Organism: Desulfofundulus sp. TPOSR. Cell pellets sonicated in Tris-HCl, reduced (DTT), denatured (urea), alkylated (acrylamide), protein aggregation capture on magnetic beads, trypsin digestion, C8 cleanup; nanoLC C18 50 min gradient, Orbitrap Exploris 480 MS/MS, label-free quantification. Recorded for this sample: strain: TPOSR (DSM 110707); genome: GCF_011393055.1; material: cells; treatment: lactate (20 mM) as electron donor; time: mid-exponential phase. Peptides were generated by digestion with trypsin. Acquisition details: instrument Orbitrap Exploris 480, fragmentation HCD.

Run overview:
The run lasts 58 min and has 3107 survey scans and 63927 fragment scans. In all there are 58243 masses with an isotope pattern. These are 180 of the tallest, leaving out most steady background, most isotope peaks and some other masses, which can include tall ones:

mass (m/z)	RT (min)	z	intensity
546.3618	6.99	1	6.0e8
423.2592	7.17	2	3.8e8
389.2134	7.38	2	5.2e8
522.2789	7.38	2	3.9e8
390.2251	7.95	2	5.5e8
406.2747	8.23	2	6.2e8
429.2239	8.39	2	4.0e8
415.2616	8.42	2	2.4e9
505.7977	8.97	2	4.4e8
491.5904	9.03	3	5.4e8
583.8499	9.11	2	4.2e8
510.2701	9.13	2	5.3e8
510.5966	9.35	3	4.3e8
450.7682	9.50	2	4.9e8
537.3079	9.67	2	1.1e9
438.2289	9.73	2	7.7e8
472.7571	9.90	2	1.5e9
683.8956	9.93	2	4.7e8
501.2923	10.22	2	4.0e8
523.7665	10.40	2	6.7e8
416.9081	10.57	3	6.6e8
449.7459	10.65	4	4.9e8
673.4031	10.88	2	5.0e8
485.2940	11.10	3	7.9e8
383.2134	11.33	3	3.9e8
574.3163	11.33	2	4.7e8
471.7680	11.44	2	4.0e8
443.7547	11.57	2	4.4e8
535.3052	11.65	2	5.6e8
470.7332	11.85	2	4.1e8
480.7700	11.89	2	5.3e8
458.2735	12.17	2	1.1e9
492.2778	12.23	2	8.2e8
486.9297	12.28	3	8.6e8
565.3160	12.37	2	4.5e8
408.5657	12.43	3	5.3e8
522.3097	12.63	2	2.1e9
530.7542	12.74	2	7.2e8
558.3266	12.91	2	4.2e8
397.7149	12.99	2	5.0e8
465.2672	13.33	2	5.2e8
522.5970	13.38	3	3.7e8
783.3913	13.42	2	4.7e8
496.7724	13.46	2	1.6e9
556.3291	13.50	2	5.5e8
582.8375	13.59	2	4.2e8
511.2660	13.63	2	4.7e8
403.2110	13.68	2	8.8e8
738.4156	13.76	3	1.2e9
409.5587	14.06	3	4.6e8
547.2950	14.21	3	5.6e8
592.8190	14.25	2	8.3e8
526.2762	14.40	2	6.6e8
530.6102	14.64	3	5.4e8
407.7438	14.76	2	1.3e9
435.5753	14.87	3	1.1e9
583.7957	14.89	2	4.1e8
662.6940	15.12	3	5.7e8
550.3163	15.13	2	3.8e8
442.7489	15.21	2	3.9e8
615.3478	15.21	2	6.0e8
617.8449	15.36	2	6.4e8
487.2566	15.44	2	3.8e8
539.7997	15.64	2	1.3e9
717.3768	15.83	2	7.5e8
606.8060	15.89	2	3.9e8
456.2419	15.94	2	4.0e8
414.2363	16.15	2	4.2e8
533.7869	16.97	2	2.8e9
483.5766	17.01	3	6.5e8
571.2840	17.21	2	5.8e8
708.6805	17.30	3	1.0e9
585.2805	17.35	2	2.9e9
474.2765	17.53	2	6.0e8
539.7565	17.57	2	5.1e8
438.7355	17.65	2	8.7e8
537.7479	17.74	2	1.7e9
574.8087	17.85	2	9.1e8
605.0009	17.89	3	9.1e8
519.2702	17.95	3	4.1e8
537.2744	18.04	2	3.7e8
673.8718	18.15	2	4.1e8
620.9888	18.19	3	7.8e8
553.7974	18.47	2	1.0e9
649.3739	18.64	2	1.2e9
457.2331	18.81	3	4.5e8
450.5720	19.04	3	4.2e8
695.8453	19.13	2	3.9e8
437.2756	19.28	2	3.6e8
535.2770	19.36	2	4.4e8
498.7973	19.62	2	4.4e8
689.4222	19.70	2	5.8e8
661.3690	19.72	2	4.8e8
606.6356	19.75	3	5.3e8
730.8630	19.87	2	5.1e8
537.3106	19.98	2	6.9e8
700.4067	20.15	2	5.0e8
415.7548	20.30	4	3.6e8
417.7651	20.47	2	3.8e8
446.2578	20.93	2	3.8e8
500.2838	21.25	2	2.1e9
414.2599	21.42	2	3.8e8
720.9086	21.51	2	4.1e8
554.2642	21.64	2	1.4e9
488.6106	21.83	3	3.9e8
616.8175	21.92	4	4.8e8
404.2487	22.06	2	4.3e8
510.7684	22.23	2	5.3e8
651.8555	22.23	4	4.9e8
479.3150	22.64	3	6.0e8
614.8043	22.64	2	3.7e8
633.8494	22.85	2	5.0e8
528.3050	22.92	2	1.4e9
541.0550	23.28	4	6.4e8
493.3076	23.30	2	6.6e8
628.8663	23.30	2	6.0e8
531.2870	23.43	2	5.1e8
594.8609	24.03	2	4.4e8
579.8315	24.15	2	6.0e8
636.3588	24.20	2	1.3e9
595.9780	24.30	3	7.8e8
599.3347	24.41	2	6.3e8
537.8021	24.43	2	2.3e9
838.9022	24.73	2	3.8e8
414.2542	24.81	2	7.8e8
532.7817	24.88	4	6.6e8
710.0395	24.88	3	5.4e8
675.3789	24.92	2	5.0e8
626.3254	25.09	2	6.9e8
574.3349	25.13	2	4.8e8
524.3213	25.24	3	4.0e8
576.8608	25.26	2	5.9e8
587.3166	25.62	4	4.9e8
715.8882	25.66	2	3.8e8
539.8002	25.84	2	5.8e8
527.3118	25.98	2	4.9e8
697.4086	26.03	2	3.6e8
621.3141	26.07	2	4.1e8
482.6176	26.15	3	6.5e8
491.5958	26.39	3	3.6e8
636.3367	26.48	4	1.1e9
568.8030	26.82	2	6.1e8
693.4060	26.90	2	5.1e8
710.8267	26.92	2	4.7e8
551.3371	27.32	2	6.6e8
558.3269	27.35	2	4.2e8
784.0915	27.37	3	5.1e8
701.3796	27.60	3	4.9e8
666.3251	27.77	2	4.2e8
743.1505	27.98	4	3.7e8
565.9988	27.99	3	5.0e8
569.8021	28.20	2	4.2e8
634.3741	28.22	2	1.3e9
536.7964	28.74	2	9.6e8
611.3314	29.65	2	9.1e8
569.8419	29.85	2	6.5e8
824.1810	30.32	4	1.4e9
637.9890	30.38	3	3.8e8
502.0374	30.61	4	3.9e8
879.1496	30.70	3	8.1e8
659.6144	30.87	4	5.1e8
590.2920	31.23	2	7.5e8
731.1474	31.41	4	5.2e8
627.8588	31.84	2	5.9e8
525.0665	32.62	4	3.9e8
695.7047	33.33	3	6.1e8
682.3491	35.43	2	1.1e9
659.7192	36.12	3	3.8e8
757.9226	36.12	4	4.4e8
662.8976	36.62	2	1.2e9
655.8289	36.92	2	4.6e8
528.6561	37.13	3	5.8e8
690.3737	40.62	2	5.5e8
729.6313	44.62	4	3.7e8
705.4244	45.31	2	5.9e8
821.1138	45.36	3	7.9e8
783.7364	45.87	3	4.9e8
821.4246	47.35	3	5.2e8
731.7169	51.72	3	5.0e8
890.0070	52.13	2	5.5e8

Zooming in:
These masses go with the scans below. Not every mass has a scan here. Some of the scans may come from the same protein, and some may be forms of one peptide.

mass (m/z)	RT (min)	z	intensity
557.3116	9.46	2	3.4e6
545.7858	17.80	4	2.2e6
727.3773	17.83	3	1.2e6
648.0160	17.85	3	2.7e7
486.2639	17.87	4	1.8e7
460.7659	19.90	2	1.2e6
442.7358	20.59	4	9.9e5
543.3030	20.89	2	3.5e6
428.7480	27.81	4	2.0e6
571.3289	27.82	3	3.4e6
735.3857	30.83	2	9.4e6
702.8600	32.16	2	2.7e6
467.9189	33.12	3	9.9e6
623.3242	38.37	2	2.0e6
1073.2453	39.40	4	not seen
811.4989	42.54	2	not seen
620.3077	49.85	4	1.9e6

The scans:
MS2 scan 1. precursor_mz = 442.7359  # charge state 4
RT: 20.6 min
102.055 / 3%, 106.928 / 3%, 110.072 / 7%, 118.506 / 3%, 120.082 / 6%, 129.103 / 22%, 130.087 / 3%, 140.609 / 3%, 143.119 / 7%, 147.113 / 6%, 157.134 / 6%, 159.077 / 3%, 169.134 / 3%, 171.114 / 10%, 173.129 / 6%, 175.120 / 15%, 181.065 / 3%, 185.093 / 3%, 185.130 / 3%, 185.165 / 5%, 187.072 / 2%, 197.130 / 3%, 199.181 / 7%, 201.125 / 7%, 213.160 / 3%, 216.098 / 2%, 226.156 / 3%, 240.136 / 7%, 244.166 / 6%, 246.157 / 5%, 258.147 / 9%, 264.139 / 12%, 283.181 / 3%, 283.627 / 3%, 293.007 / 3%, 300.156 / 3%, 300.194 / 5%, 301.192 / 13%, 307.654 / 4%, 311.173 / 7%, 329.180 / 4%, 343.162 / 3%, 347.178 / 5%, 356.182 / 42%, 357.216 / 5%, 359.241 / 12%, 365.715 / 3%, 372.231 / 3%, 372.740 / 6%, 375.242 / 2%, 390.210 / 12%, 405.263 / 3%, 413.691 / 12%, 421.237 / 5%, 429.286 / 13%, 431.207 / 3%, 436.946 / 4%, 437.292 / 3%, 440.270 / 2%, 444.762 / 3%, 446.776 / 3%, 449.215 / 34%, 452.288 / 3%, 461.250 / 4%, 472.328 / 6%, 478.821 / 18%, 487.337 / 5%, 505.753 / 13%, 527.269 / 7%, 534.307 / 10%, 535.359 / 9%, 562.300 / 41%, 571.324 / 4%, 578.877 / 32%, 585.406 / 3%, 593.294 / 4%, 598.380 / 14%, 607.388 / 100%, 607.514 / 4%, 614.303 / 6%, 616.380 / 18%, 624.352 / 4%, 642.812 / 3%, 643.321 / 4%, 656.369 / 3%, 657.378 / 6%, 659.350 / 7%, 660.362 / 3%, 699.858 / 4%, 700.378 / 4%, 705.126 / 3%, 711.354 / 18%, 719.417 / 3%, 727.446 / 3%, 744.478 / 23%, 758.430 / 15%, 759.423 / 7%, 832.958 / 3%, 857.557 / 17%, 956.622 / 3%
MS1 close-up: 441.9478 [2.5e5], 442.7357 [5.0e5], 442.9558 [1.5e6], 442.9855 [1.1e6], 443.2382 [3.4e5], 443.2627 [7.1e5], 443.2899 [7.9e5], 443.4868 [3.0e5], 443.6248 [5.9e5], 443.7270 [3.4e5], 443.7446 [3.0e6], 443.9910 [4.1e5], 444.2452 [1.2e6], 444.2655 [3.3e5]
Match: (pyro)-ELSHLPVIADPSHGTGR
Conf.: 75%
Interpreted peaks:
102.055 → immonium E
110.072 → immonium H
175.120 → y1+
197.130 → a2+
216.098 → int. GTG
264.139 → y5++
300.156 → int. IAD
307.654 → y6++
347.178 → y7-H2O++
356.182 → y7++
390.210 → y4+
413.691 → y8++
431.207 → b4-H2O+
449.215 → b4+
505.753 → y10++
527.269 → y5+
534.307 → a5+
562.300 → b5+
614.303 → y6+
659.350 → b6+
660.362 → y13++
711.354 → y7+
758.430 → b7+

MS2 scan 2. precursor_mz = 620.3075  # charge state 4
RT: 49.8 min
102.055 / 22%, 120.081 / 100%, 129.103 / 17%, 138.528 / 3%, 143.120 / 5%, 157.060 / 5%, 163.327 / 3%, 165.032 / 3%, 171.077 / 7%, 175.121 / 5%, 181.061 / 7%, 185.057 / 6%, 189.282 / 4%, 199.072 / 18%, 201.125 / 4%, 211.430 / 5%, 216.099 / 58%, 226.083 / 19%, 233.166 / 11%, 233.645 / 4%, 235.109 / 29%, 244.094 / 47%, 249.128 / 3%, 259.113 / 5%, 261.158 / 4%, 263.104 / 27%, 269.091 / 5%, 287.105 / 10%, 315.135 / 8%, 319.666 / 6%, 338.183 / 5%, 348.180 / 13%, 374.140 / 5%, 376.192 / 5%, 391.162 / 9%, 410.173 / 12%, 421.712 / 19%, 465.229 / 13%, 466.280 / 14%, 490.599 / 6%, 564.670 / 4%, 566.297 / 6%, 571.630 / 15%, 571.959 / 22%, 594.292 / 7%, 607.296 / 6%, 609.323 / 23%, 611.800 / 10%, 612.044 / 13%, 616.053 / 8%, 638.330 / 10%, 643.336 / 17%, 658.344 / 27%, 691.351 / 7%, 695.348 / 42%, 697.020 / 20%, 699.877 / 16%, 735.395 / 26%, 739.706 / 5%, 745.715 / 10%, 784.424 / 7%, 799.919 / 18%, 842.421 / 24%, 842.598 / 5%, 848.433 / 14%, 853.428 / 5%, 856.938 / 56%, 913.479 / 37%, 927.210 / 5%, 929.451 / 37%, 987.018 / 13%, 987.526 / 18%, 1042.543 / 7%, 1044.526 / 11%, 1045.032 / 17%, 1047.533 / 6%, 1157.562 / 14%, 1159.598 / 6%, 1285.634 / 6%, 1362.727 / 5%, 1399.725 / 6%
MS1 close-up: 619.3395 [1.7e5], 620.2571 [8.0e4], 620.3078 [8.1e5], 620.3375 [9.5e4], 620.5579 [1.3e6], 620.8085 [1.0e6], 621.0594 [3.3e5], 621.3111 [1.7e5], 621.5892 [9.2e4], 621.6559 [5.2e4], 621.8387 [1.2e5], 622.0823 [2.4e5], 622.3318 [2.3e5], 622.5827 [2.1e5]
Match: NEFDFLNEALKDISFGGDKYR
Conf.: 99%
Interpreted peaks:
102.055 → immonium E
120.081 → immonium F
175.121 → y1+
201.125 → int. IS
216.099 → a2+
226.083 → b2-H2O+
233.645 → y3++
235.109 → int. SF
244.094 → b2+
263.104 → int. FD
319.666 → y5++
338.183 → y2+
348.180 → y6++
374.140 → b3-NH3+
391.162 → b3+
410.173 → int. FDF
421.712 → y7++
465.229 → y8++
466.280 → y3+
490.599 → y13+++
571.630 → y15+++
571.959 → y15+++ 13C
609.323 → y16+++
616.053 → prec-NH3++++
638.330 → y5+
643.336 → y11++
658.344 → y17+++
691.351 → y12-NH3++
695.348 → y6+
699.877 → y12++
735.395 → y13++
745.715 → y19+++
799.919 → y14++
842.421 → y7+
848.433 → y15-NH3++
856.938 → y15++
913.479 → y16++
929.451 → y8+
987.018 → y17++
987.526 → y17++ 13C
1042.543 → y9+
1044.526 → y18++
1045.032 → y18++ 13C
1157.562 → y10+
1285.634 → y11+

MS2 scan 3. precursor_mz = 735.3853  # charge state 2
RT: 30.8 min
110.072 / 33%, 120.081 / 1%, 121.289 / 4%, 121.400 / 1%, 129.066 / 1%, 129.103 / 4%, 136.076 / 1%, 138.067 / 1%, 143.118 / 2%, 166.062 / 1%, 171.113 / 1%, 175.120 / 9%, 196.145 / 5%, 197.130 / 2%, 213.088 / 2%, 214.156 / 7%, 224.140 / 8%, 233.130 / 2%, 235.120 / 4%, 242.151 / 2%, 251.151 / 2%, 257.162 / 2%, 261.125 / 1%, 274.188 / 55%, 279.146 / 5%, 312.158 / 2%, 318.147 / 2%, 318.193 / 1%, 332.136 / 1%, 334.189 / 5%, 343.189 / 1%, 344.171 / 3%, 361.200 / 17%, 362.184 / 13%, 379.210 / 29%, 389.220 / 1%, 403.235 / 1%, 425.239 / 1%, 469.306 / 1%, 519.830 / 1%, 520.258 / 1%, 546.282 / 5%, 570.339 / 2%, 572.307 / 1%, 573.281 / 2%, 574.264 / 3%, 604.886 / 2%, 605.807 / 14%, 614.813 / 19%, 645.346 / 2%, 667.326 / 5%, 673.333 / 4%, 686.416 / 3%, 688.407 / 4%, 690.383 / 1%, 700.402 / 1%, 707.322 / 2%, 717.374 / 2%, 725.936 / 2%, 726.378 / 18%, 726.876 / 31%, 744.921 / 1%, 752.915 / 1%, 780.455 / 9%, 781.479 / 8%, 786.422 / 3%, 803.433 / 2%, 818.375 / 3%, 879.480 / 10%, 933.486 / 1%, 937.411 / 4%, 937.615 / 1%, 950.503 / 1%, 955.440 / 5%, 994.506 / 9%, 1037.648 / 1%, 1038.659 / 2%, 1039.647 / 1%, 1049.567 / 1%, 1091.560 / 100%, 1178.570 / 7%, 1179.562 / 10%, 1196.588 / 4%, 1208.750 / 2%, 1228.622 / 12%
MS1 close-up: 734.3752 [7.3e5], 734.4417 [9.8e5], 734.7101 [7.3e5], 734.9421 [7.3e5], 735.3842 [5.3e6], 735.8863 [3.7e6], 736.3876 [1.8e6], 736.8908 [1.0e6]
Match: QIHPDVIFMDVR
Conf.: 99%
Interpreted peaks:
110.072 → immonium H
120.081 → immonium F
175.120 → y1+
213.088 → int. PD
214.156 → a2+
224.140 → b2-H2O+
235.120 → int. HP
242.151 → b2+
251.151 → int. IH
257.162 → y2-NH3+
274.188 → y2+
312.158 → int. PDV
361.200 → b3-H2O+
362.184 → b3-NH3+
379.210 → b3+
389.220 → y3+
425.239 → int. PDVI
520.258 → y4+
546.282 → y9++
572.307 → int. PDVIF
573.281 → b5-H2O+
574.264 → b5-NH3+
605.807 → y10-H2O++
614.813 → y10++
667.326 → y5+
673.333 → b6-NH3+
726.378 → prec-H2O++
726.876 → prec-NH3++
786.422 → b7-NH3+
879.480 → y7+
933.486 → b8-NH3+
994.506 → y8+
1091.560 → y9+
1178.570 → b10-H2O+
1179.562 → b10-NH3+
1196.588 → b10+
1228.622 → y10+

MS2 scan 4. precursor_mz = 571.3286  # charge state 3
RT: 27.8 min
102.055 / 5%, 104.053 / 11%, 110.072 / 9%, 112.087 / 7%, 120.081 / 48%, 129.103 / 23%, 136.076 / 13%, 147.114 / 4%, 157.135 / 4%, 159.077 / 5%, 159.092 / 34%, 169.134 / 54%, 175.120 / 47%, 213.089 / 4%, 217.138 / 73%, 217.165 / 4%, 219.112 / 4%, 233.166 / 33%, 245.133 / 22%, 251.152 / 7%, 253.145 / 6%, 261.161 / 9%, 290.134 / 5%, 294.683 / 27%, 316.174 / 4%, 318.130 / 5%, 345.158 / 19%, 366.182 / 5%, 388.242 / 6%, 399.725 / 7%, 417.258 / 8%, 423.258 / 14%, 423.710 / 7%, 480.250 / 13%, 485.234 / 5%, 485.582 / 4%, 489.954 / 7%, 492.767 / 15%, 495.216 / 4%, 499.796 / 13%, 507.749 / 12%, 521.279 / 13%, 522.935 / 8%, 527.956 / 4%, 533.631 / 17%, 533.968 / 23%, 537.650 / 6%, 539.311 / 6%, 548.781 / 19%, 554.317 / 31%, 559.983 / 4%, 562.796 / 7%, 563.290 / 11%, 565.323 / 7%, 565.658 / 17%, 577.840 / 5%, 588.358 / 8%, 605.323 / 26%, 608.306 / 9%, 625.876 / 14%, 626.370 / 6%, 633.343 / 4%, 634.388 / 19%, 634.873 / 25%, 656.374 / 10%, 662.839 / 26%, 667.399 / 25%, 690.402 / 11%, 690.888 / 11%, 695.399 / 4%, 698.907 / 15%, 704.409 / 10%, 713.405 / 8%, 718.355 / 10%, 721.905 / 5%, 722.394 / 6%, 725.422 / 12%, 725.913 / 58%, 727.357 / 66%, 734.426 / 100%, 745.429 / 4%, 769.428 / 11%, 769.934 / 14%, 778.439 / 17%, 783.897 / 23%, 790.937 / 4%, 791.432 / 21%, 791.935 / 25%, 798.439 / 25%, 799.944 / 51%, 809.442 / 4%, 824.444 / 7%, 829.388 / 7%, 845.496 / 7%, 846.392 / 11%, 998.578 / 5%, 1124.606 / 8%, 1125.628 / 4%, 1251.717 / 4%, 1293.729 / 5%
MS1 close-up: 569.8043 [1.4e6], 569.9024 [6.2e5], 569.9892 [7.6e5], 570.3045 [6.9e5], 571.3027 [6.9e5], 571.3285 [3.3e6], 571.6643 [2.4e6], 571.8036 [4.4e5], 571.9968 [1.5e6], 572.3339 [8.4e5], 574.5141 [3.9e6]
Match: LMAELRPLAESLGRR
Conf.: 99%
Interpreted peaks:
102.055 → immonium E
104.053 → immonium M
112.087 → immonium R-NH3
175.120 → y1+
217.138 → a2+
245.133 → b2+
294.683 → y5++
316.174 → b3+
388.242 → y3+
489.954 → y13+++
499.796 → y9++
533.631 → y14+++
533.968 → y14+++ 13C
565.323 → prec-H2O+++
565.658 → prec-NH3+++
577.840 → y10++
588.358 → y5+
625.876 → y11-NH3++
634.388 → y11++
690.402 → y12-NH3++
698.907 → y12++
725.422 → y13-H2O++
725.913 → y13-NH3++
734.426 → y13++
769.428 → b14++
769.934 → b14++ 13C
790.937 → y14-H2O++
791.432 → y14-NH3++
791.935 → y14-NH3++ 13C
799.944 → y14++
998.578 → y9+
1124.606 → b10+

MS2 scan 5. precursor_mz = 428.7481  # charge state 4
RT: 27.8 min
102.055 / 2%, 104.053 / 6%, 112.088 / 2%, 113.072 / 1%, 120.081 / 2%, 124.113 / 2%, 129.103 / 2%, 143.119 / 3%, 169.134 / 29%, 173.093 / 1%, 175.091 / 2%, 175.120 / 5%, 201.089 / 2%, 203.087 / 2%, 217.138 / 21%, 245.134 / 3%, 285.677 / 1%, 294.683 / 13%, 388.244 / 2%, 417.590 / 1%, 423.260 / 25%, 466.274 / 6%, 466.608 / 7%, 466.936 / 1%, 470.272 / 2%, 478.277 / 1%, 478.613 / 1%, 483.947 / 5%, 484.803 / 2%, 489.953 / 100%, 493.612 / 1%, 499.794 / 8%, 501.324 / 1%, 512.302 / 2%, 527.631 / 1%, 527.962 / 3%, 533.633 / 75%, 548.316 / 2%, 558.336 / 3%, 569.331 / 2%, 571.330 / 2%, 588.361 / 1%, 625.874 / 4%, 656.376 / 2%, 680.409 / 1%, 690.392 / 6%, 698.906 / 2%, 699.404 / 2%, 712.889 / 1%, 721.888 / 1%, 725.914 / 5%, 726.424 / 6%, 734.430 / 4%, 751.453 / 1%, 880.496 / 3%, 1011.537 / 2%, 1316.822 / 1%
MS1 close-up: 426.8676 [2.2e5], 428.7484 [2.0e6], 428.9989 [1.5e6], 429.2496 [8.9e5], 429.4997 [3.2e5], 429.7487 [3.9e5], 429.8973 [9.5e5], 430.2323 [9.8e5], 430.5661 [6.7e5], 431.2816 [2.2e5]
Same neutral mass as scan 4, in a different charge state and at about the same time. The peaks in common include scan 4's y3+, y5+, y5++, y9++, y12++, y13++, y13+++ and y14+++.
Match: LMAELRPLAESLGRR
Conf.: 99%
Interpreted peaks:
102.055 → immonium E
104.053 → immonium M
112.088 → immonium R-NH3
173.093 → int. AE-CO
175.091 → int. MA-CO
175.120 → y1+
201.089 → int. AE
203.087 → int. MA
217.138 → a2+
245.134 → b2+
285.677 → y5-H2O++
294.683 → y5++
388.244 → y3+
423.260 → y11+++
466.274 → y12+++
466.608 → y12+++ 13C
470.272 → int. AELR
489.953 → y13+++
499.794 → y9++
501.324 → y4+
533.633 → y14+++
569.331 → y10-NH3++
571.330 → y5-NH3+
588.361 → y5+
625.874 → y11-NH3++
690.392 → y12-NH3++
698.906 → y12++
699.404 → y12++ 13C
725.914 → y13-NH3++
734.430 → y13++

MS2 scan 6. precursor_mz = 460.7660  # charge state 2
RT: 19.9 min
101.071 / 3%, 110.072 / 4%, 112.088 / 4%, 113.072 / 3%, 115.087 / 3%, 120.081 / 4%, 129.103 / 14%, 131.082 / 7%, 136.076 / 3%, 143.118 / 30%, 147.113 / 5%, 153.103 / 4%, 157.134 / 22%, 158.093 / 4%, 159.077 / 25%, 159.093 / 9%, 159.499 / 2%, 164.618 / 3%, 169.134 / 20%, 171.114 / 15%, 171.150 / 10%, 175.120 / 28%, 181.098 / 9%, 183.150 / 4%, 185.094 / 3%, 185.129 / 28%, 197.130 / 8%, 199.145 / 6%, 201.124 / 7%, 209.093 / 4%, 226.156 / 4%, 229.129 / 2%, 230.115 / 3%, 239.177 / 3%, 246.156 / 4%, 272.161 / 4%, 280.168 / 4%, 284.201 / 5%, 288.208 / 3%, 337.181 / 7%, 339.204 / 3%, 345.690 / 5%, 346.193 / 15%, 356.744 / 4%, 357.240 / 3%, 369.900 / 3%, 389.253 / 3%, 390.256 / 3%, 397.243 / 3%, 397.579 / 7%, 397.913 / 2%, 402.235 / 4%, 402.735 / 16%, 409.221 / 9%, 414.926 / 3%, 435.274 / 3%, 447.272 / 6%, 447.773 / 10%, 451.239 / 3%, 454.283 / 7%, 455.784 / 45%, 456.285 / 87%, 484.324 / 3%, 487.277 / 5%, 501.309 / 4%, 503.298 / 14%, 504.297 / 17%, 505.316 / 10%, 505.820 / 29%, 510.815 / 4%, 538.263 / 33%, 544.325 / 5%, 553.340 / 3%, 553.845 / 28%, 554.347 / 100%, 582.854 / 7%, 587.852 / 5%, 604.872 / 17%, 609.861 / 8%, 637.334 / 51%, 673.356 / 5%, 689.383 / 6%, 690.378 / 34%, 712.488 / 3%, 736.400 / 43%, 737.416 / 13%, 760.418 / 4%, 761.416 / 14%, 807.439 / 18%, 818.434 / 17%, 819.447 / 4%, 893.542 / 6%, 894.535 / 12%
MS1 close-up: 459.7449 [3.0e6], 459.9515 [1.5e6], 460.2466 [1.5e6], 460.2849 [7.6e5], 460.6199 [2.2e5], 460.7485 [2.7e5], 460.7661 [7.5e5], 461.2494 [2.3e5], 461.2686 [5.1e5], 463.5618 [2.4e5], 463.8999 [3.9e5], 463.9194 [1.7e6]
Match: no peptide assigned

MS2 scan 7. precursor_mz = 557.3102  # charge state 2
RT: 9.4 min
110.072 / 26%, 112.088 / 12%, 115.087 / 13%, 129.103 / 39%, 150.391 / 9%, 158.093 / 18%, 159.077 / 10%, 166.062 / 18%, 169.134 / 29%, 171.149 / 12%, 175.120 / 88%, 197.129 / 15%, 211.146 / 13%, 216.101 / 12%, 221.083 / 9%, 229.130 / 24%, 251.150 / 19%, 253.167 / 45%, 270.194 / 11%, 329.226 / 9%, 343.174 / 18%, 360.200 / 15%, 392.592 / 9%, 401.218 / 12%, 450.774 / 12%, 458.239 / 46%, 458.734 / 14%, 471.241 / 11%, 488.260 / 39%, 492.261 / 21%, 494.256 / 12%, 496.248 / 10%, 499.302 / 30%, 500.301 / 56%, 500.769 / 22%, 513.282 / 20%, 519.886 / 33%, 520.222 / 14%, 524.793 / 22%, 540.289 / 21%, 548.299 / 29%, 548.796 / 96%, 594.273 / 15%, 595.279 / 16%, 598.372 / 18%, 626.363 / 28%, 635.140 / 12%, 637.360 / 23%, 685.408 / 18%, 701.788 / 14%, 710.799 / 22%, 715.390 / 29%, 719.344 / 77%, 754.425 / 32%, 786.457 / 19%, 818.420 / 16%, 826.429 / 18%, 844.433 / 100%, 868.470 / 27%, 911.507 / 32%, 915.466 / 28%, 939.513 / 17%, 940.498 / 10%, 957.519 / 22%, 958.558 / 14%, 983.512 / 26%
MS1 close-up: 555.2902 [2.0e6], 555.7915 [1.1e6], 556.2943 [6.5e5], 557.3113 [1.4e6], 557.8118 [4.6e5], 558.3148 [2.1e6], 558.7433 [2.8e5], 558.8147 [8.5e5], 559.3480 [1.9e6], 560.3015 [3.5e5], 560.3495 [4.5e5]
Match: LRENIQNAR
Conf.: 99%
Interpreted peaks:
112.088 → immonium R-NH3
158.093 → y1-NH3+
175.120 → y1+
229.130 → y2-NH3+
253.167 → b2-NH3+
270.194 → b2+
343.174 → y3-NH3+
360.200 → y3+
488.260 → y4+
492.261 → y8-NH3++
500.769 → y8++
513.282 → b4+
548.796 → prec-NH3++
598.372 → a5+
626.363 → b5+
715.390 → y6+
754.425 → b6+
826.429 → y7-H2O+
844.433 → y7+
868.470 → b7+
911.507 → a8+
939.513 → b8+
983.512 → y8-NH3+

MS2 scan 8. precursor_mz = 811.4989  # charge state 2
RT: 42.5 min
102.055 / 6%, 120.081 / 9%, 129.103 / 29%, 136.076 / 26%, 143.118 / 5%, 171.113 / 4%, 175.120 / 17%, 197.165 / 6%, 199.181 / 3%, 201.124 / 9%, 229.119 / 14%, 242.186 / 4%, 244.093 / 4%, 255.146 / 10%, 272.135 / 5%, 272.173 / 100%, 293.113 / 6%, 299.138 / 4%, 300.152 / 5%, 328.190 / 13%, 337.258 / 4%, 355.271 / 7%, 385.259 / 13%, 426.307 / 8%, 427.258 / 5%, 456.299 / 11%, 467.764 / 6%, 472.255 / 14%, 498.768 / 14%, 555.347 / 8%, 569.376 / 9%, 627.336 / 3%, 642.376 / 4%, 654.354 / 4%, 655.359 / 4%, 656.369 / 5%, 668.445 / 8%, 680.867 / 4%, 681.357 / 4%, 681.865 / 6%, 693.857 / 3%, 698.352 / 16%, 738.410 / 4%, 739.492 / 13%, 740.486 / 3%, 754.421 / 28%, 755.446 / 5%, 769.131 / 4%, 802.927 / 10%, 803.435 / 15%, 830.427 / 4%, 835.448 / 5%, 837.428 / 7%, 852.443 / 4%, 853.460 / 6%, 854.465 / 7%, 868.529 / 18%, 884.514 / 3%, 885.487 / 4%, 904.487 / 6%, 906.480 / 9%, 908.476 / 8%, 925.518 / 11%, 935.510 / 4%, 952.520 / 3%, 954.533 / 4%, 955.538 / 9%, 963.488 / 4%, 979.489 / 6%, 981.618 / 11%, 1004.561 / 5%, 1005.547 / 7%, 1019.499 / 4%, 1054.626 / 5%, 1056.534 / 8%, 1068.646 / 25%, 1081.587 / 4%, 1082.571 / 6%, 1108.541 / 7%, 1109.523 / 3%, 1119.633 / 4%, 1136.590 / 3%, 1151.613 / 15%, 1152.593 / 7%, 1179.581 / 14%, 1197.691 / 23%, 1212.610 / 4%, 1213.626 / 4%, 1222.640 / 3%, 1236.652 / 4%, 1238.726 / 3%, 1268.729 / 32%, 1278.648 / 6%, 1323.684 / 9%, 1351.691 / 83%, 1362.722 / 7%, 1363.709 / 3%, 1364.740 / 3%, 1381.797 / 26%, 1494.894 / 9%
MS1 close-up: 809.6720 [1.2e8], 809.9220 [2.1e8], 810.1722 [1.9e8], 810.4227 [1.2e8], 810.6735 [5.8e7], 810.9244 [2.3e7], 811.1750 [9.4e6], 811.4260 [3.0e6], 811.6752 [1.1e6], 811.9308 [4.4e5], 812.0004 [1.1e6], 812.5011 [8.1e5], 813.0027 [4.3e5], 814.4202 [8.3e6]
Match: unknown

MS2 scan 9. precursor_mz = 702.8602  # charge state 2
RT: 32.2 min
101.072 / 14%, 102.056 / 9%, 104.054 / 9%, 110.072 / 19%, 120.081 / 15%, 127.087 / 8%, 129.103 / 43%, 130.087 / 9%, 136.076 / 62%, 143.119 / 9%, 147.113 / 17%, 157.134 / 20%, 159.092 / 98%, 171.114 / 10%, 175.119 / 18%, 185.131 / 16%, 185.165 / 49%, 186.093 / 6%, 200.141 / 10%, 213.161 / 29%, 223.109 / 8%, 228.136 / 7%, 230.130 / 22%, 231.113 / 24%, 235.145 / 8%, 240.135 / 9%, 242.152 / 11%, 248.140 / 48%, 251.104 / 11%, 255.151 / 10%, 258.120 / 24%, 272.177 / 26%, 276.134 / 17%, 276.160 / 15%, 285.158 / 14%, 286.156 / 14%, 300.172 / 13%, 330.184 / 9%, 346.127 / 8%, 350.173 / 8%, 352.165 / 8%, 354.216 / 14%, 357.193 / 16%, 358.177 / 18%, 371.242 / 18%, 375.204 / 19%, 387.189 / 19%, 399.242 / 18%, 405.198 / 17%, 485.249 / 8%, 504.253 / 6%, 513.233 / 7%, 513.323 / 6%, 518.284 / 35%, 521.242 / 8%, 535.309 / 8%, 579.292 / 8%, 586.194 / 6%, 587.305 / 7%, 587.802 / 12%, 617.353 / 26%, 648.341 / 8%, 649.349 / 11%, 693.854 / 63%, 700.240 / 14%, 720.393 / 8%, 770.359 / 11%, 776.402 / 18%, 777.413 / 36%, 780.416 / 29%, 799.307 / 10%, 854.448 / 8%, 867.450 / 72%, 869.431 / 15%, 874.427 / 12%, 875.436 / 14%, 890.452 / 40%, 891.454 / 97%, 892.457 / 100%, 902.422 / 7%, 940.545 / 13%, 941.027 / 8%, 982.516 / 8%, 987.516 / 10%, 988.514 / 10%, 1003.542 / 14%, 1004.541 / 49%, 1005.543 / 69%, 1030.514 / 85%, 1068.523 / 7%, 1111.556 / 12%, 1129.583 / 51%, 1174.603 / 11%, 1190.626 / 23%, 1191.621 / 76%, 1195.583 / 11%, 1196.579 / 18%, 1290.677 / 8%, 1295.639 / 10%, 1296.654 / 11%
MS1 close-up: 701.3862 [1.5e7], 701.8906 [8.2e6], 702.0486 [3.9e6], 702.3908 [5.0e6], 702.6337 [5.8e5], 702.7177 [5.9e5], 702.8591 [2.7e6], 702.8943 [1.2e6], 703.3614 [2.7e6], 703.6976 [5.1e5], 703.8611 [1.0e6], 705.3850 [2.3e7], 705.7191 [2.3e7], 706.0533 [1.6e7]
Match: QFVYSYVLEEK
Conf.: 99%
Interpreted peaks:
101.072 → a1+
102.056 → immonium E
120.081 → immonium F
129.103 → y1-H2O+
130.087 → y1-NH3+
136.076 → immonium Y
147.113 → y1+
248.140 → a2+
276.134 → b2+
300.172 → y5-H2O++
350.173 → int. VYS
357.193 → b3-H2O+
358.177 → b3-NH3+
375.204 → b3+
387.189 → y3-H2O+
405.198 → y3+
513.233 → int. VYSY
518.284 → y4+
521.242 → b4-NH3+
617.353 → y5+
693.854 → prec-H2O++
770.359 → b6-H2O+
780.416 → y6+
867.450 → y7+
869.431 → b7-H2O+
982.516 → b8-H2O+
1030.514 → y8+
1111.556 → b9-H2O+
1129.583 → y9+

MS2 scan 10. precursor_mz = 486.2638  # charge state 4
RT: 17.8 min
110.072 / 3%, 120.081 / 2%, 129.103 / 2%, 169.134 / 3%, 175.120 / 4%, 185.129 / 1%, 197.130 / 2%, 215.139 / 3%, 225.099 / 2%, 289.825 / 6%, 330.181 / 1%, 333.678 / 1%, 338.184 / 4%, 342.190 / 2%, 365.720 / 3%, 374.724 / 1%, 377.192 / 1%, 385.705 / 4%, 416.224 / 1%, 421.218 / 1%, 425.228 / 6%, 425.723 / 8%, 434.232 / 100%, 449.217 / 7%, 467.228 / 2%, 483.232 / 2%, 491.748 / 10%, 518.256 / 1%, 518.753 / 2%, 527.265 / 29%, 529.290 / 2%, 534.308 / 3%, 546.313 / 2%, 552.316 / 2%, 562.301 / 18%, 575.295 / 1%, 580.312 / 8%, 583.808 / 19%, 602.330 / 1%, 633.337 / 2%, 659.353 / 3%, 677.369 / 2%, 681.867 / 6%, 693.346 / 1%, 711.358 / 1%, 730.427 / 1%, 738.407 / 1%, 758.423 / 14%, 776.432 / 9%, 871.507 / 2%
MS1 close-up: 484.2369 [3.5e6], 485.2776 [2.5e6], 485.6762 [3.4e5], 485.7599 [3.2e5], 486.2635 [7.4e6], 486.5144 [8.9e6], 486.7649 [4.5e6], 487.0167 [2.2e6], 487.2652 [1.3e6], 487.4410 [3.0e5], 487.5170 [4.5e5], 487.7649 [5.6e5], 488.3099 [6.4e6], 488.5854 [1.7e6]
Match: ELSHLPVIADPSHGTGRR
Conf.: 99%
Interpreted peaks:
110.072 → immonium H
169.134 → int. PV-CO
175.120 → y1+
185.129 → int. IA
197.130 → int. PV
215.139 → a2+
225.099 → int. SH
289.825 → y8+++
330.181 → b6-H2O++
333.678 → y6-NH3++
338.184 → int. LSH
342.190 → y6++
377.192 → y7-NH3++
385.705 → y7++
425.228 → y8-H2O++
425.723 → y8-NH3++
434.232 → y8++
449.217 → b4-H2O+
467.228 → b4+
483.232 → y9-NH3++
491.748 → y9++
518.256 → y10-H2O++
518.753 → y10-NH3++
527.265 → y10++
529.290 → y5-NH3+
546.313 → y5+
552.316 → a5+
562.301 → b5-H2O+
575.295 → y11-NH3++
580.312 → b5+
583.808 → y11++
633.337 → y12++
659.353 → b6-H2O+
677.369 → b6+
681.867 → y13++
738.407 → y14++
758.423 → b7-H2O+
776.432 → b7+
871.507 → b8-H2O+

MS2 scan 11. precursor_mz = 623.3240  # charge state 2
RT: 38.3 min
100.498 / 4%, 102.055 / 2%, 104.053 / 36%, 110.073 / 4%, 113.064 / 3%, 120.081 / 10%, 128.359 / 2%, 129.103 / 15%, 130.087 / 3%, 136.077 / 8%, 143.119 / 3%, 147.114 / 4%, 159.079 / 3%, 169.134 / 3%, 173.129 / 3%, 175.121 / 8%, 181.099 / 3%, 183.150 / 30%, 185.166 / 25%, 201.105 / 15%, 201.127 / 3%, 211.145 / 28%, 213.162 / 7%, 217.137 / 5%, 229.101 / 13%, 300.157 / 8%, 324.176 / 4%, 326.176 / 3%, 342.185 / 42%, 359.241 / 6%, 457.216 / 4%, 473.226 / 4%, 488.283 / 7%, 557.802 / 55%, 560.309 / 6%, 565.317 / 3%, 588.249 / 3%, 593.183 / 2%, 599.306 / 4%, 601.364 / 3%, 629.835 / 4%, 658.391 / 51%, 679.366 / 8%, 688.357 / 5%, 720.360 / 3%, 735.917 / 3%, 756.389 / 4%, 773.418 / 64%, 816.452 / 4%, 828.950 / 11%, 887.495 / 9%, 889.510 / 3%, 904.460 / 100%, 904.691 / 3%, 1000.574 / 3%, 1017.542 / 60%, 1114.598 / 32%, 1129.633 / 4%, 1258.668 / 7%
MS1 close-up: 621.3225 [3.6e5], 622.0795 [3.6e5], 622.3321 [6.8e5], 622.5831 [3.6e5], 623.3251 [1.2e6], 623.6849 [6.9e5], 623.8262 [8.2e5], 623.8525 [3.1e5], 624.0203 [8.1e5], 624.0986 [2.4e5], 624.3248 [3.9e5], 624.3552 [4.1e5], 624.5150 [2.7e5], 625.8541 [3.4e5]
Match: MPLMDGLEALR
Conf.: 99%
Interpreted peaks:
102.055 → immonium E
104.053 → immonium M
175.121 → y1+
183.150 → int. PL-CO
201.105 → a2+
211.145 → int. PL
229.101 → b2+
300.157 → int. GLE
324.176 → b3-H2O+
342.185 → b3+
359.241 → y3+
457.216 → int. PLMD
473.226 → b4+
488.283 → y4+
557.802 → y10++
588.249 → b5+
601.364 → y5+
658.391 → y6+
756.389 → y7-NH3+
773.418 → y7+
904.460 → y8+
1017.542 → y9+
1114.598 → y10+

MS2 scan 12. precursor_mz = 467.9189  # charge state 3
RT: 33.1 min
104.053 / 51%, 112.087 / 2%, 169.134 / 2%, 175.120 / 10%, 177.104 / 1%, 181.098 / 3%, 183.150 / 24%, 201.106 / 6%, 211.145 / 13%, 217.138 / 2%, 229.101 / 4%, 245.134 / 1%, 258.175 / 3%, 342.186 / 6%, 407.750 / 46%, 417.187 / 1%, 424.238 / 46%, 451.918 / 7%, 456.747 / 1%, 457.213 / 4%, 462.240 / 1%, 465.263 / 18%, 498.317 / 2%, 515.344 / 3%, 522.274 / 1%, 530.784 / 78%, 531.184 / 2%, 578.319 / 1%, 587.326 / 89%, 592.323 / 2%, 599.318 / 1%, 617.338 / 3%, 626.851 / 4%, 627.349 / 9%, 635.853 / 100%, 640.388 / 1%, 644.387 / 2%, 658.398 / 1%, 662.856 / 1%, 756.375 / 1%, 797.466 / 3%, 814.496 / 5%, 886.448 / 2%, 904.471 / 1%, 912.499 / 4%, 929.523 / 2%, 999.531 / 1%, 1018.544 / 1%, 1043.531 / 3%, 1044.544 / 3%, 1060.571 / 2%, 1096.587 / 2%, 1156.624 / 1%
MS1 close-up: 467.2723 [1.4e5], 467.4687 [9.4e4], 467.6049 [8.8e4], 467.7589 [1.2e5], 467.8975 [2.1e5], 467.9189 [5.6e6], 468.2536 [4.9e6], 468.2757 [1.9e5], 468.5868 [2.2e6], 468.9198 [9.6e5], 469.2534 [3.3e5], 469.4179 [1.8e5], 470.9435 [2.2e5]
Compared with scan 11, this peptide measures about 156.10 Da heavier. The peaks in common include scan 11's b2+, b3+ and y1+. Shifted by that mass: scan 11's y3+ to 515.344 (y4+ here), y4+ to 644.387 (y5+ here), y6+ to 814.496 (y7+ here), y7+ to 929.523 (y8+ here), y8+ to 1060.571 (y9+ here).
Match: MPLMDGLEALRR
Conf.: 99%
Interpreted peaks:
104.053 → immonium M
112.087 → immonium R-NH3
175.120 → y1+
183.150 → int. PL-CO
201.106 → a2+
211.145 → int. PL
217.138 → int. LM-CO
229.101 → b2+
245.134 → int. LM
258.175 → y4++
342.186 → b3+
407.750 → y7++
424.238 → y11+++
456.747 → y8-NH3++
457.213 → int. PLMD
462.240 → prec-NH3+++
465.263 → y8++
498.317 → y4-NH3+
515.344 → y4+
522.274 → y9-NH3++
530.784 → y9++
578.319 → y10-H2O++
587.326 → y10++
626.851 → y11-H2O++
635.853 → y11++
644.387 → y5+
797.466 → y7-NH3+
814.496 → y7+
912.499 → y8-NH3+
929.523 → y8+
1043.531 → y9-NH3+
1060.571 → y9+
1156.624 → y10-NH3+

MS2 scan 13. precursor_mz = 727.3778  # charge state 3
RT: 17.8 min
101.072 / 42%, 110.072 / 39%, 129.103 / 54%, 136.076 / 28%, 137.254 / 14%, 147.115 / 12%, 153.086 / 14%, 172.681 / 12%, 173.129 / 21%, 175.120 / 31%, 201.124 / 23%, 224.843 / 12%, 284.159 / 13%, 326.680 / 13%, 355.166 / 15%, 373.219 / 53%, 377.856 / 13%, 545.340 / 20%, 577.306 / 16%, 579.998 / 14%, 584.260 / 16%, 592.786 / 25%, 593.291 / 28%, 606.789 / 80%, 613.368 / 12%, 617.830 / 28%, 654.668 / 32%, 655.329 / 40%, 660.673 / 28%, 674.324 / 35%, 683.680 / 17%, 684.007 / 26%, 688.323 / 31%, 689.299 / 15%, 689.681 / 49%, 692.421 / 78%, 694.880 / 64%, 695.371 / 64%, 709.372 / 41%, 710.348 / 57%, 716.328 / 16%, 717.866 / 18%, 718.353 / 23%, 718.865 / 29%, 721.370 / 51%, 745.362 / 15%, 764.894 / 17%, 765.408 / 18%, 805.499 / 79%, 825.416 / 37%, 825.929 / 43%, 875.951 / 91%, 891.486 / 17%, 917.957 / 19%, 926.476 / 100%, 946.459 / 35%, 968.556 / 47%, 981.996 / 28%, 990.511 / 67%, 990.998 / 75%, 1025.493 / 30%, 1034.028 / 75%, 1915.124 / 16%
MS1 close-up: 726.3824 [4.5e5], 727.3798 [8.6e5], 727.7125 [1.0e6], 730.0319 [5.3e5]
Match: LSQTTSGRDEHYIFLKER
Conf.: 99%
Interpreted peaks:
101.072 → immonium Q
110.072 → immonium H
136.076 → immonium Y
173.129 → a2+
175.120 → y1+
201.124 → b2+
545.340 → y4+
606.789 → b11++
617.830 → y9++
660.673 → y16+++
688.323 → b12++
689.681 → y17+++
692.421 → y5+
721.370 → prec-H2O+++
805.499 → y6+
825.416 → y13++
875.951 → y14++
917.957 → y15-NH3++
926.476 → y15++
946.459 → b9+
968.556 → y7+
981.996 → y16-NH3++
990.511 → y16++
1025.493 → y17-NH3++
1034.028 → y17++

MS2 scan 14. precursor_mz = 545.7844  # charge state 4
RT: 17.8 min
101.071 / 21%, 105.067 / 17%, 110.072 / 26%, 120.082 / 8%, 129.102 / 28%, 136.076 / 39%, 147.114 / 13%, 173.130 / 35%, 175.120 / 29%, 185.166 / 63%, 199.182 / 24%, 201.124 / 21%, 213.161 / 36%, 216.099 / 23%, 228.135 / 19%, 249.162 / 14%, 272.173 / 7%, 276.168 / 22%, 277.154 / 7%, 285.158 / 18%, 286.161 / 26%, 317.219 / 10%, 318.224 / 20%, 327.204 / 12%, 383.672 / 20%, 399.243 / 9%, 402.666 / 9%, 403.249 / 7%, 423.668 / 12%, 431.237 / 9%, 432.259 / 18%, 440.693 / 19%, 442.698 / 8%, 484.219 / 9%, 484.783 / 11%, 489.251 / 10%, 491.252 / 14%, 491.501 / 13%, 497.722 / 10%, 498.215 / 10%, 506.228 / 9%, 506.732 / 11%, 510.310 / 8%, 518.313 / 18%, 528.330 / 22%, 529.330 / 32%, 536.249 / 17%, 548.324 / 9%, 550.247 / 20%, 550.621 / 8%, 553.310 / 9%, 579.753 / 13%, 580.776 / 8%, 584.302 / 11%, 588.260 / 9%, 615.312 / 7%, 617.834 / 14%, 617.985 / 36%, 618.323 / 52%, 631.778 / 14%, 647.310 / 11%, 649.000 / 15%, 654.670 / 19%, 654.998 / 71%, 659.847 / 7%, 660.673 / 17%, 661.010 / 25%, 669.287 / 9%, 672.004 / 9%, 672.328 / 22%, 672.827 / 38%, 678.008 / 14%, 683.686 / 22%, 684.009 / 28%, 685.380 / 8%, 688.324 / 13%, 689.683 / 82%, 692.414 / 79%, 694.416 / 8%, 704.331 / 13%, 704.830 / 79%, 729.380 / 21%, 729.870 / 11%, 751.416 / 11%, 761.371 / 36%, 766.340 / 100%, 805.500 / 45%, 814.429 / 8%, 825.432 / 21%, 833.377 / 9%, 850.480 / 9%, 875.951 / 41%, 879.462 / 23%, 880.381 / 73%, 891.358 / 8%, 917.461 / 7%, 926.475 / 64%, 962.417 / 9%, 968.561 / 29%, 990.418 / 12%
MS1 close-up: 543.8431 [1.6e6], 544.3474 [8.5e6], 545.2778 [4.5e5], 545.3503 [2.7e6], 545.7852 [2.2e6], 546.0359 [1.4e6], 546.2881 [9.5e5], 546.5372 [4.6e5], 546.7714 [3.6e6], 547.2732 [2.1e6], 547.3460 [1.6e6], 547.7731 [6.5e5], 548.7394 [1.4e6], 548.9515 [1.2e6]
The same neutral mass as scan 13, in a different charge state and at about the same time. Shared peaks include that scan's y6+, y7+, y9++, y13++, y14++, y15++, y16+++ and y17+++.
Match: LSQTTSGRDEHYIFLKER
Conf.: 99%
Interpreted peaks:
101.071 → immonium Q
110.072 → immonium H
120.082 → immonium F
136.076 → immonium Y
173.130 → a2+
175.120 → y1+
201.124 → b2+
403.249 → y6++
432.259 → y3+
484.783 → y7++
550.621 → y13+++
553.310 → y8++
584.302 → y14+++
617.834 → y9++
617.985 → y15+++
618.323 → y15+++ 13C
660.673 → y16+++
661.010 → y16+++ 13C
688.324 → b12++
689.683 → y17+++
692.414 → y5+
805.500 → y6+
825.432 → y13++
875.951 → y14++
917.461 → y15-H2O++
926.475 → y15++
968.561 → y7+
Further peaks fit a co-eluting peptide: LVNPYDDTR/2 at m/z 546.77, with b2+ 213.161, y2+ 276.168, b3+ 327.204, y5+ 669.287, y6+ 766.340, y7+ 880.381

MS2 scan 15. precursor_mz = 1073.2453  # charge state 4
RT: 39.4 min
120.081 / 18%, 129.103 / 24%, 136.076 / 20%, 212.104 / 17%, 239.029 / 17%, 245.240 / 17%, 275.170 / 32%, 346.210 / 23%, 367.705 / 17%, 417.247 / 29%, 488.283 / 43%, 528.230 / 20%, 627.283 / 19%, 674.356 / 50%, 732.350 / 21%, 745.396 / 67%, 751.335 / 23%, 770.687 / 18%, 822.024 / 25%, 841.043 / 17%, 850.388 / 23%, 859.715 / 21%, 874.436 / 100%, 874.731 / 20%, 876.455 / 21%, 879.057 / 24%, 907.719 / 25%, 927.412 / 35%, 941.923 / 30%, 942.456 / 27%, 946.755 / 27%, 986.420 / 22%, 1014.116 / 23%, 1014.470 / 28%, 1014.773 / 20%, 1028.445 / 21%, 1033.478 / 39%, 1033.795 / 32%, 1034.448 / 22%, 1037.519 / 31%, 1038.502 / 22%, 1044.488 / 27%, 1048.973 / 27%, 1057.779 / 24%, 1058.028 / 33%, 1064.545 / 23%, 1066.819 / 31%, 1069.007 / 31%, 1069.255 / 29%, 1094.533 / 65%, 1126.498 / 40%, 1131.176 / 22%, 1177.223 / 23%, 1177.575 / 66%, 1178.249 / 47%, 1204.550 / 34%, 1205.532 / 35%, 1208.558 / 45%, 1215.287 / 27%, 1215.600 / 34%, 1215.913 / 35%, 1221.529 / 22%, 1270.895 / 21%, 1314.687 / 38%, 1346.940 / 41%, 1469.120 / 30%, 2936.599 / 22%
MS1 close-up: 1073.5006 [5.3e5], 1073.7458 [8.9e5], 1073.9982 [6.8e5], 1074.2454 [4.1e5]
Match: no confident match

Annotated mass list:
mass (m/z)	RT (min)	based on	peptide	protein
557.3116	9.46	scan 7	LRENIQNAR	Uncharacterized protein YPO0396 (A0A1M6INZ1)
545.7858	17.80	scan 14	LSQTTSGRDEHYIFLKER	Uncharacterized protein YPO0396 (A0A1M6INZ1)
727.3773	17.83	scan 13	LSQTTSGRDEHYIFLKER	Uncharacterized protein YPO0396 (A0A1M6INZ1)
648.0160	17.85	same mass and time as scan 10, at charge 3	ELSHLPVIADPSHGTGRR	3-deoxy-D-arabinoheptulosonate-7-phosphate synthase (A0A1M6HH68)
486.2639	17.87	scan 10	ELSHLPVIADPSHGTGRR	3-deoxy-D-arabinoheptulosonate-7-phosphate synthase (A0A1M6HH68)
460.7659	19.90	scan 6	not assigned	-
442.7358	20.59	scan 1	(pyro)-ELSHLPVIADPSHGTGR (uncertain)	3-deoxy-D-arabinoheptulosonate-7-phosphate synthase (A0A1M6HH68), if the peptide is right
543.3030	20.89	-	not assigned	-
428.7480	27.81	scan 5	LMAELRPLAESLGRR	3-deoxy-D-arabinoheptulosonate-7-phosphate synthase (A0A1M6HH68)
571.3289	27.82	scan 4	LMAELRPLAESLGRR	3-deoxy-D-arabinoheptulosonate-7-phosphate synthase (A0A1M6HH68)
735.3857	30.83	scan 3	QIHPDVIFMDVR	Stage 0 sporulation protein A homolog (A0A1M6JLR9)
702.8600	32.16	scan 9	QFVYSYVLEEK	Uncharacterized protein YPO0396 (A0A1M6INZ1)
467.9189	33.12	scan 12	MPLMDGLEALRR	Stage 0 sporulation protein A homolog (A0A1M6JLR9)
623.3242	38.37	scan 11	MPLMDGLEALR	Stage 0 sporulation protein A homolog (A0A1M6JLR9)
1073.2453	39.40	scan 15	not assigned	-
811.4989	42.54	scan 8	not assigned	-
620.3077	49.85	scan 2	NEFDFLNEALKDISFGGDKYR	Uncharacterized protein YPO0396 (A0A1M6INZ1)

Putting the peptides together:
- Scans 2, 7, 9, 13 and 14: 4 peptides of Uncharacterized protein YPO0396 (SAMN02745219_02383, A0A1M6INZ1, Desulfofundulus thermosubterraneus). These scans cover residues 204-214, 674-691 and 891-920 of its 1128 residues.
- Scans 3, 11 and 12: 3 peptides of Stage 0 sporulation protein A homolog (SAMN02745219_02646, A0A1M6JLR9, Desulfofundulus thermosubterraneus). These scans cover residues 47-70 of its 136 residues.
- Scans 4, 5 and 10: 2 peptides of 3-deoxy-D-arabinoheptulosonate-7-phosphate synthase (SAMN02745219_02015, A0A1M6HH68, Desulfofundulus thermosubterraneus). These scans cover residues 195-212 and 257-271 of its 273 residues. Scan 1 may belong here too.